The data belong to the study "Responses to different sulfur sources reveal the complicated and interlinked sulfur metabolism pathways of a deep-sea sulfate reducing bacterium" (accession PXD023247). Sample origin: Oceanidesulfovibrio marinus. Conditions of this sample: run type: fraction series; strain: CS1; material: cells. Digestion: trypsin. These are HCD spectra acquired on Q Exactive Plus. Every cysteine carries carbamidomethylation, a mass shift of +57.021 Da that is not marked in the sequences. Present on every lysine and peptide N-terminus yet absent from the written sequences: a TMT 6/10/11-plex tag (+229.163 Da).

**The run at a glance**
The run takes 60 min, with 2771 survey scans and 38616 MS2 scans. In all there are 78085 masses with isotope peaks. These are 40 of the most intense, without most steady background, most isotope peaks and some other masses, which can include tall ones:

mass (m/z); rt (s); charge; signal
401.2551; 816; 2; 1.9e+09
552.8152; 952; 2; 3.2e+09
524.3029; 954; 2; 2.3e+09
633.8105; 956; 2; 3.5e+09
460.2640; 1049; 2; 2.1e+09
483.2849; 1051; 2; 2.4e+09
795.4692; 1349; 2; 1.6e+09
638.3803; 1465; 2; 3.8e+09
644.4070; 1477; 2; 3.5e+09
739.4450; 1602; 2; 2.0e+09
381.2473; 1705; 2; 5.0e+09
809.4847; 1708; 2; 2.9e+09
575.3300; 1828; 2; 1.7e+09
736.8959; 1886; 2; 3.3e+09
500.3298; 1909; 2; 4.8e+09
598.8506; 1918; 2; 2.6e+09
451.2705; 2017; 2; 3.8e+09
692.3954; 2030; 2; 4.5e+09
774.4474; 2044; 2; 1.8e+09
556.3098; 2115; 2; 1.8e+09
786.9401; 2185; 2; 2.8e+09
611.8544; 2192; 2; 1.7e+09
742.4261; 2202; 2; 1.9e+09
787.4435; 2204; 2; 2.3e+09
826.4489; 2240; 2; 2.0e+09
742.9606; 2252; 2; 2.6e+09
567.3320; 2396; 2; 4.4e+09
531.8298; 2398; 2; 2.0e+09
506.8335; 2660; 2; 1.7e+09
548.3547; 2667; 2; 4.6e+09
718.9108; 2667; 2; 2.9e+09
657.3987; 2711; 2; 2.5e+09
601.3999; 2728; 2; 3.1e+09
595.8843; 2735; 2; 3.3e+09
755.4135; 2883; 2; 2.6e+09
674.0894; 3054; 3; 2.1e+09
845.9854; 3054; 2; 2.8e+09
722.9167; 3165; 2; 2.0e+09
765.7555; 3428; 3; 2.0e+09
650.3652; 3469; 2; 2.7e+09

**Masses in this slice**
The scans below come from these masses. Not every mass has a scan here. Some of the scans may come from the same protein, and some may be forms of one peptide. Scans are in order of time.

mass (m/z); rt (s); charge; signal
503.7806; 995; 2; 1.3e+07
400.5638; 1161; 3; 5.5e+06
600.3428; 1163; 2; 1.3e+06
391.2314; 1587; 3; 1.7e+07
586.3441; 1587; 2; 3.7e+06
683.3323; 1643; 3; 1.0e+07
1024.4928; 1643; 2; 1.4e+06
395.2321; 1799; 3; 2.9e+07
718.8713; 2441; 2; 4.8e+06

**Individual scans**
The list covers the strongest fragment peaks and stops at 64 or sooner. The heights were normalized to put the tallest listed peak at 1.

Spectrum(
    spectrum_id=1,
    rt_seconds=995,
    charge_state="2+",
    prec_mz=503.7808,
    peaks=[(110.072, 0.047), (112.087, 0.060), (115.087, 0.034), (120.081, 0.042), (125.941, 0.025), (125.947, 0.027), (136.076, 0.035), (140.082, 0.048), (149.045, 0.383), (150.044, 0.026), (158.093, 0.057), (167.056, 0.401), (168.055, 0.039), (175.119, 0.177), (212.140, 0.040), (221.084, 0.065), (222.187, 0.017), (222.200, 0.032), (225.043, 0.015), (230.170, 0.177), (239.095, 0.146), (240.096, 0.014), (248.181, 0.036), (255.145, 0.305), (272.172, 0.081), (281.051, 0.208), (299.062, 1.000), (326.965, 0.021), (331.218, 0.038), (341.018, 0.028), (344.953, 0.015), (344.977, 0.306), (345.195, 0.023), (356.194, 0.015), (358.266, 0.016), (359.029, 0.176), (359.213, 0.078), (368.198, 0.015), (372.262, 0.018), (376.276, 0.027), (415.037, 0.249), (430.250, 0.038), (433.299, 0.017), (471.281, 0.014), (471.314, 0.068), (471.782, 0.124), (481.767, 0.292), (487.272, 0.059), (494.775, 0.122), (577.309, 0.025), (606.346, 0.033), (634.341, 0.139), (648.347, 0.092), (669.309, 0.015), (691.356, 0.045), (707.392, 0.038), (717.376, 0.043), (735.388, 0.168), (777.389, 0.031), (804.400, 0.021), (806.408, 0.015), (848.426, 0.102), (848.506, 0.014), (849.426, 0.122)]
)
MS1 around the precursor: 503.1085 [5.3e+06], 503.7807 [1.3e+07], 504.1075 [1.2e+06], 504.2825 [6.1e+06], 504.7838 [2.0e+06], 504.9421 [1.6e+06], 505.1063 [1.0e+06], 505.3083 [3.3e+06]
Candidate peptides: {"EAGFTPR": "99%"}
Fragment assignments:
255.145 → y(2)-NH3
175.119 → y(1)
230.170 → tag ion
735.388 → b(5)
634.341 → b(4)
494.775 → precursor-H2O++
648.347 → y(6)
272.172 → y(2)
359.213 → b(1)
112.087 → imm(R-NH3)
487.272 → b(3)
158.093 → y(1)-NH3
717.376 → b(5)-H2O
120.081 → imm(F)
430.250 → b(2)
331.218 → a(1)
707.392 → a(5)
606.346 → a(4)
577.309 → y(5)
356.194 → y(3)-NH3

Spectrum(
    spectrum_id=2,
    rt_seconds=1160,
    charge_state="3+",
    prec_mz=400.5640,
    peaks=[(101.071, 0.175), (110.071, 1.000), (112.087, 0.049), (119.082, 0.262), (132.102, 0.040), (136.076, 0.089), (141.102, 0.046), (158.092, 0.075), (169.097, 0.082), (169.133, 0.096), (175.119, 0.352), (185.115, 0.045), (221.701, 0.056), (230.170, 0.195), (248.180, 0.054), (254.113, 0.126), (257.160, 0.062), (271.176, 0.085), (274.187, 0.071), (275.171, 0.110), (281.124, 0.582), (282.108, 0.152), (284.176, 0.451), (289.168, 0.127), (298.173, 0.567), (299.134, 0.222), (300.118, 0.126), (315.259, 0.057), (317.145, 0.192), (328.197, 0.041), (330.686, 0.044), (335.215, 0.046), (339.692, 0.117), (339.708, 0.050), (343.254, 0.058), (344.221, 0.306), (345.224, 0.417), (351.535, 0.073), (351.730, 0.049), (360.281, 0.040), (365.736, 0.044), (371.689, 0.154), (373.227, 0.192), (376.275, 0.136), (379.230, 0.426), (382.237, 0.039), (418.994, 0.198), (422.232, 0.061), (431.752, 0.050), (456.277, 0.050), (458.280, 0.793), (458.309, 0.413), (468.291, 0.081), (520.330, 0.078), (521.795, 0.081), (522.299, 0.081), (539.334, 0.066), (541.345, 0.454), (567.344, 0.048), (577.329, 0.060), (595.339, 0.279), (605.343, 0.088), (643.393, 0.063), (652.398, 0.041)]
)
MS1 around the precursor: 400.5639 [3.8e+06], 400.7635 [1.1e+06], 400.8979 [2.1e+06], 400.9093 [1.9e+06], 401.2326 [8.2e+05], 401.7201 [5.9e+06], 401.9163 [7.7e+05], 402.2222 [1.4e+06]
Candidate peptides: {"IDHM(ox)LAVR": "99%"}
Fragment assignments:
110.071 → imm(H)
458.280 → b(2)
298.173 → b(3)++
541.345 → y(5)-CH4SO
379.230 → precursor-CH4SO+++
345.224 → y(3)
458.309 → y(4)
175.119 → y(1)
595.339 → b(3)
230.170 → tag ion
371.689 → b(4)++
289.168 → b(3)-H2O++
605.343 → y(5)
158.092 → y(1)-NH3
274.187 → y(2)
257.160 → y(2)-NH3
577.329 → b(3)-H2O
343.254 → b(1)
315.259 → a(1)
112.087 → imm(R-NH3)
567.344 → a(3)
328.197 → y(3)-NH3

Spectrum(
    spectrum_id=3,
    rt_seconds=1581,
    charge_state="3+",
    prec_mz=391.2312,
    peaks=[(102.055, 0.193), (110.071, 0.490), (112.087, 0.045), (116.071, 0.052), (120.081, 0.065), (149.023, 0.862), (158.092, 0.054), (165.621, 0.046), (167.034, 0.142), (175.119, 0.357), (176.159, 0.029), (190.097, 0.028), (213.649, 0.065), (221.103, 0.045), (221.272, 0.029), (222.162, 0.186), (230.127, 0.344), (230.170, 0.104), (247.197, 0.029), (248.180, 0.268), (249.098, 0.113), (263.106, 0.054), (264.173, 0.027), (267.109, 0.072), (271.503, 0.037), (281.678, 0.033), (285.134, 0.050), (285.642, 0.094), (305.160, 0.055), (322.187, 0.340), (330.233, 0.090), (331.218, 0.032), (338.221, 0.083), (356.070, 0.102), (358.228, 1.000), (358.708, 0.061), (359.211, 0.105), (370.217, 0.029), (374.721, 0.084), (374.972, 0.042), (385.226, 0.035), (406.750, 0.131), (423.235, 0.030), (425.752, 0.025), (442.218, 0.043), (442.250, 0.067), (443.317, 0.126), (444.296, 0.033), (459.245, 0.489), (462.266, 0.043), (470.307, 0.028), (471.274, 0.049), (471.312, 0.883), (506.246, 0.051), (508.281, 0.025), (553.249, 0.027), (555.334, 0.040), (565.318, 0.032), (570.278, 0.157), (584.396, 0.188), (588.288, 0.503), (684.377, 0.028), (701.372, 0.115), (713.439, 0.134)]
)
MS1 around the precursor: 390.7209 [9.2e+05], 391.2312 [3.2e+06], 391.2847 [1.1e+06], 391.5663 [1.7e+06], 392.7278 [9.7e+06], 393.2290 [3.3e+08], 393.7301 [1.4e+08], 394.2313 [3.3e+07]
Candidate peptides: {"QILEHFR": "99%"}
Fragment assignments:
358.228 → b(1)
471.312 → b(2)
588.288 → y(4)
110.071 → imm(H)
459.245 → y(3)
175.119 → y(1)
230.127 → y(3)++
322.187 → y(2)
102.055 → imm(E)
584.396 → b(3)
570.278 → y(4)-H2O
713.439 → b(4)
443.317 → a(2)
701.372 → y(5)
249.098 → int EH-H2O
230.170 → tag ion
285.642 → y(4)-H2O++
330.233 → a(1)
267.109 → int EH
120.081 → imm(F)
305.160 → y(2)-NH3
158.092 → y(1)-NH3
285.134 → int HF
112.087 → imm(R-NH3)
442.218 → y(3)-NH3
385.226 → precursor-H2O+++
425.752 → b(5)++

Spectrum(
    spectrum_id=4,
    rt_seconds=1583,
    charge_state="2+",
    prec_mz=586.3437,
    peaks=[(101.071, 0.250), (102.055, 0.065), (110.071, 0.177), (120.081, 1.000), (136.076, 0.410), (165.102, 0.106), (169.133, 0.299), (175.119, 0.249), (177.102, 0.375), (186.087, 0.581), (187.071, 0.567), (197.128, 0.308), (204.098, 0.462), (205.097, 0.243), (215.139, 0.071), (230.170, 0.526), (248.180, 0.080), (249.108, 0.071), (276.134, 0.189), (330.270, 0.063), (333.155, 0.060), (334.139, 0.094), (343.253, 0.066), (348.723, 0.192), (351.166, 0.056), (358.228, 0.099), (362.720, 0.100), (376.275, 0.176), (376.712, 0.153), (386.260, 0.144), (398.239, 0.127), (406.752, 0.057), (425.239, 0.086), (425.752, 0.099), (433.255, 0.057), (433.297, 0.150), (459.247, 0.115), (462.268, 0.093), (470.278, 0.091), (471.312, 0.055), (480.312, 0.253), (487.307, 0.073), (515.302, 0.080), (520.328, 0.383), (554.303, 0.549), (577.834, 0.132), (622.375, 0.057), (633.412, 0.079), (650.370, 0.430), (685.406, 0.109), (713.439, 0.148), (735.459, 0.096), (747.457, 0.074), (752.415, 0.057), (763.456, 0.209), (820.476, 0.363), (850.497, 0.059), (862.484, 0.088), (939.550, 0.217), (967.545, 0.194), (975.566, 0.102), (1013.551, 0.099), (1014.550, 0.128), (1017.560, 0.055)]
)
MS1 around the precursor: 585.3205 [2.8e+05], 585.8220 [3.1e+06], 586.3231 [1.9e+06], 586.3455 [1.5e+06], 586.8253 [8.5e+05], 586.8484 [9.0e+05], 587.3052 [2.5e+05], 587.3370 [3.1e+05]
Same neutral mass as scan 3, in a different charge state and at about the same time. Shared peaks include scan 3's b(1), b(2), b(4), b(5)++, y(1) and y(3).
Candidate peptides: {"QILEHFR": "95%"}
Fragment assignments:
120.081 → imm(F)
230.170 → tag ion
101.071 → imm(Q)
175.119 → y(1)
110.071 → imm(H)
713.439 → b(4)
577.834 → precursor-NH3++
459.247 → y(3)
358.228 → b(1)
425.752 → b(5)++
102.055 → imm(E)
850.497 → b(5)
471.312 → b(2)

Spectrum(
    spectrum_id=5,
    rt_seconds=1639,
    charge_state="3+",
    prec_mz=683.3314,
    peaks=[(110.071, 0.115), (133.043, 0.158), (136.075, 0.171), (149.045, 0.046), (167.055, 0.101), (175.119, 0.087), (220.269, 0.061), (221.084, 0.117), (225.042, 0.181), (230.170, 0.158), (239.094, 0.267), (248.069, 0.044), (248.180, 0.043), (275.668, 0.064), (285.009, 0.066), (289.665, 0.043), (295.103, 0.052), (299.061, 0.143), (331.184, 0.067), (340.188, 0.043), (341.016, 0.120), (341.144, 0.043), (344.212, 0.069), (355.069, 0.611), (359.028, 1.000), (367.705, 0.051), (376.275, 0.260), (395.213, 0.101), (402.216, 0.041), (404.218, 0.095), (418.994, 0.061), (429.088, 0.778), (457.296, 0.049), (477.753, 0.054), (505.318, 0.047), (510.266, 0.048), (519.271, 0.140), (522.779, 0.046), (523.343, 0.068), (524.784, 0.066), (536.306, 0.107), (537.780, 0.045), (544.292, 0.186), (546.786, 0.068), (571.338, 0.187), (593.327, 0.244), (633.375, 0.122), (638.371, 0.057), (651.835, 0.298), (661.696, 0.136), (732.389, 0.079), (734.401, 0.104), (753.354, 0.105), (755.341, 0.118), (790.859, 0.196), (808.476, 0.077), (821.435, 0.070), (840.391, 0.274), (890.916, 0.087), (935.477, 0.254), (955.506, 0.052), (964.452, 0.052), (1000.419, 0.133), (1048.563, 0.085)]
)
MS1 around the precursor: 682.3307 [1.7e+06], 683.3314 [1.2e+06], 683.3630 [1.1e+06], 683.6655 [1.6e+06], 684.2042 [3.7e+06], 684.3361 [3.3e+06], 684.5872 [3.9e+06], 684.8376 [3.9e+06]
Candidate peptides: {"NINYSNICSCGCK": "99%"}
Fragment assignments:
840.391 → y(5)
376.275 → y(1)
935.477 → b(6)
593.327 → y(3)
571.338 → b(3)
136.075 → imm(Y)
230.170 → tag ion
133.043 → imm(C(cam))
1000.419 → y(6)
536.306 → y(2)
753.354 → y(4)
734.401 → b(4)
1048.563 → b(7)
821.435 → b(5)
344.212 → b(1)
457.296 → b(2)
Further peaks fit a co-eluting peptide: AQDPQVSHM(ox)AVDFK/3 at m/z 683.03, with y(2) 523.343, b(3) 544.292, y(3) 638.371, y(5) 808.476, b(7) 955.506

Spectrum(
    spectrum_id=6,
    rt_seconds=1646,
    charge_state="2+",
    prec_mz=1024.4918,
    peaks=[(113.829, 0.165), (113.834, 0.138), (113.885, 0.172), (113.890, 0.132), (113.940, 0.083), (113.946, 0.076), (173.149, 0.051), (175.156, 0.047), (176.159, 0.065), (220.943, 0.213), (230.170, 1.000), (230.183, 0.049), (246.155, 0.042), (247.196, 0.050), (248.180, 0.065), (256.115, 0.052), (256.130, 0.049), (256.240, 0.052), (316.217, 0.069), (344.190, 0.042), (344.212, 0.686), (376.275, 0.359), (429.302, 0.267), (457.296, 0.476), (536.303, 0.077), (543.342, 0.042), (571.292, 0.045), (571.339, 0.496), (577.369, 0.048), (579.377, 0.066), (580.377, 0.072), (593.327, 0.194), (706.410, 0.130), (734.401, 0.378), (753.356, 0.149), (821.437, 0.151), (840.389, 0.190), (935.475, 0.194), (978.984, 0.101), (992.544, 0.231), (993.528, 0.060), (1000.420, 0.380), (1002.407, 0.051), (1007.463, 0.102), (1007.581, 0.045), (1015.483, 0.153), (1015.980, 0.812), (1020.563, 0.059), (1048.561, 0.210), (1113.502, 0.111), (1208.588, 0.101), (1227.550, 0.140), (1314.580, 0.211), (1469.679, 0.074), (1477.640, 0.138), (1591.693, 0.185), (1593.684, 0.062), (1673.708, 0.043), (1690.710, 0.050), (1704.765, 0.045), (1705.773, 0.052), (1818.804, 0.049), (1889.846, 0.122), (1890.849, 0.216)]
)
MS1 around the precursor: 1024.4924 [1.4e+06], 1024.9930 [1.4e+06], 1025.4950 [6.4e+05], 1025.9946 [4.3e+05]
Same neutral mass as scan 5, in a different charge state and at about the same time. Recurring here: that scan's b(6), b(7), y(1), y(2), y(3), y(4), y(5) and y(6).
Candidate peptides: {"NINYSNICSCGCK": "99%"}
Fragment assignments:
230.170 → tag ion
1015.980 → precursor-NH3++
344.212 → b(1)
571.339 → b(3)
457.296 → b(2)
1000.420 → y(6)
734.401 → b(4)
376.275 → y(1)
429.302 → a(2)
1314.580 → y(9)
1048.561 → b(7)
935.475 → b(6)
593.327 → y(3)
840.389 → y(5)
1591.693 → y(11)
1015.483 → precursor-H2O++
821.437 → b(5)
753.356 → y(4)
1227.550 → y(8)
1477.640 → y(10)
706.410 → a(4)
1113.502 → y(7)
1208.588 → b(8)
536.303 → y(2)
316.217 → a(1)
1020.563 → a(7)
1705.773 → y(12) isotope
1704.765 → y(12)
543.342 → a(3)

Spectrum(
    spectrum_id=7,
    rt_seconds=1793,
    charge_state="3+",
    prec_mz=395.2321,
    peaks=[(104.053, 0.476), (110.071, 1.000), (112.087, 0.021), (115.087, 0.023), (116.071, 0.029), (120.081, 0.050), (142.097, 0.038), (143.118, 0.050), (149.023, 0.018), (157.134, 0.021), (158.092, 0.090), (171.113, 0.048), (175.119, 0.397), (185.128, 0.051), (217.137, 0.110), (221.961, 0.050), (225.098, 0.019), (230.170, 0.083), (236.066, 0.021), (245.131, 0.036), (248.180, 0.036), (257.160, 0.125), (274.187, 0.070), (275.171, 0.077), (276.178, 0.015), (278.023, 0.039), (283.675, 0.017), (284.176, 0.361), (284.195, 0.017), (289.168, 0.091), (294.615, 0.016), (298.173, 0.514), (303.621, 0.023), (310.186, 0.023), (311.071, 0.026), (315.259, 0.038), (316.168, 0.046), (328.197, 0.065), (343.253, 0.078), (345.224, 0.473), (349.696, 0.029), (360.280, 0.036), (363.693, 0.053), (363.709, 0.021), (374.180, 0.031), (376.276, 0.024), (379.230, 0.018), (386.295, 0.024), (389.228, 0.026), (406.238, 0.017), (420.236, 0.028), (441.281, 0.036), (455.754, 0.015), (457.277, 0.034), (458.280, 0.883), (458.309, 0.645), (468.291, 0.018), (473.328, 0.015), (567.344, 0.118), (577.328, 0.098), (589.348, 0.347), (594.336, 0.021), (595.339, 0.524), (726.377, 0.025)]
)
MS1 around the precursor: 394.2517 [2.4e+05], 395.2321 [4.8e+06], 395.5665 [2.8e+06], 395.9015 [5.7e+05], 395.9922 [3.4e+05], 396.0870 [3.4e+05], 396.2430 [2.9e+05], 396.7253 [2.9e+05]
Relative to scan 2, this peptide measures about 16.00 Da lighter. Shared peaks include scan 2's b(1), b(2), b(3), b(3)++, y(1), y(2), y(3) and y(4). Shifted by that mass, divided by the ion's charge: scan 2's b(4)++ to 363.693, y(5) to 589.348.
Candidate peptides: {"IDHMLAVR": "99%"}
Fragment assignments:
110.071 → imm(H)
458.280 → b(2)
458.309 → y(4)
595.339 → b(3)
298.173 → b(3)++
104.053 → imm(M)
345.224 → y(3)
175.119 → y(1)
589.348 → y(5)
257.160 → y(2)-NH3
567.344 → a(3)
217.137 → int ML-CO
577.328 → b(3)-H2O
289.168 → b(3)-H2O++
158.092 → y(1)-NH3
230.170 → tag ion
343.253 → b(1)
274.187 → y(2)
328.197 → y(3)-NH3
363.693 → b(4)++
185.128 → int LA
143.118 → int AV-CO
171.113 → int AV
316.168 → int MLA
315.259 → a(1)
441.281 → y(4)-NH3
245.131 → int ML
420.236 → b(5)++
389.228 → precursor-H2O+++
726.377 → b(4)
363.709 → y(6)++
112.087 → imm(R-NH3)
157.134 → int LA-CO
284.195 → int LAV
455.754 → b(6)++

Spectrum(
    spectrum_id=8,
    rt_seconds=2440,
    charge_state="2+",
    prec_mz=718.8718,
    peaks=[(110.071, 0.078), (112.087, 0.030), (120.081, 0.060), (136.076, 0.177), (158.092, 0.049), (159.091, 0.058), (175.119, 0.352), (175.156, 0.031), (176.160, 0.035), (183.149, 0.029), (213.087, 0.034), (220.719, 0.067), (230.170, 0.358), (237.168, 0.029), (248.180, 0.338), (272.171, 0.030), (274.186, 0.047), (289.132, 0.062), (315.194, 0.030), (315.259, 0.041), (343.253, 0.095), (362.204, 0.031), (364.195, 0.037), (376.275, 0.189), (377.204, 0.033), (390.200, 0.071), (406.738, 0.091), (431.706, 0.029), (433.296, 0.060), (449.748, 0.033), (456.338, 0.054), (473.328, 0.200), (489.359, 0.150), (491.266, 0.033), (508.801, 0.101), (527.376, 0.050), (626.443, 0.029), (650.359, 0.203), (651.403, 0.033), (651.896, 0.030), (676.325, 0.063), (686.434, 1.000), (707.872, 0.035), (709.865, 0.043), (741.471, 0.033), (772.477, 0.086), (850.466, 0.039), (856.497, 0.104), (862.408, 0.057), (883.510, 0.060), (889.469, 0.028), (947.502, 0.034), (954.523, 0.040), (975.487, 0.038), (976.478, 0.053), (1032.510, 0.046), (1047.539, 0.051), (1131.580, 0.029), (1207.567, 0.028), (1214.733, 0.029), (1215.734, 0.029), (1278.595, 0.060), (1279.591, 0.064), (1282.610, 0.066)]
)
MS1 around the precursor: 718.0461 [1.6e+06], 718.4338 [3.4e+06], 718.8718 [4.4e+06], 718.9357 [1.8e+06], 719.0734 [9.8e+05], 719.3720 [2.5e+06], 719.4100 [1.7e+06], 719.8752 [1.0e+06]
Candidate peptides: {"CSAGAWLGVMR": "99%"}
Fragment assignments:
230.170 → tag ion
175.119 → y(1)
390.200 → b(1)
676.325 → b(5)
289.132 → y(2)-NH3
159.091 → imm(W)
862.408 → b(6)
1047.539 → y(10)
158.092 → y(1)-NH3
1032.510 → b(8)
709.865 → precursor-H2O++
975.487 → b(7)
362.204 → a(1)
112.087 → imm(R-NH3)
1131.580 → b(9)
889.469 → y(8)

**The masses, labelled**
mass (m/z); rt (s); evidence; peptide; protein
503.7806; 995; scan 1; EAGFTPR; mqnC
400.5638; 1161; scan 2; IDHM(ox)LAVR; mqnC
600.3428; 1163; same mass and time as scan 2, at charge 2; IDHM(ox)LAVR; mqnC
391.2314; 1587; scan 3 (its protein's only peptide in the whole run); QILEHFR; Glycosyltransferase (A0ABX6ND20) (rests on one peptide)
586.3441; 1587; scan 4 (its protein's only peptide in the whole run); QILEHFR; Glycosyltransferase (A0ABX6ND20) (rests on one peptide)
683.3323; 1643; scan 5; NINYSNICSCGCK; mqnC
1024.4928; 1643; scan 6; NINYSNICSCGCK; mqnC
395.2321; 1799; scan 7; IDHMLAVR; mqnC
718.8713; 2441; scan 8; CSAGAWLGVMR; mqnC

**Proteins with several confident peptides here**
- Scans 1, 2, 5, 6, 7 and 8: 4 peptides of Cyclic dehypoxanthine futalosine synthase (mqnC, A0ABX6NMS6). These scans cover residues 71-83, 205-215, 240-247 and 358-364 of its 381 residues.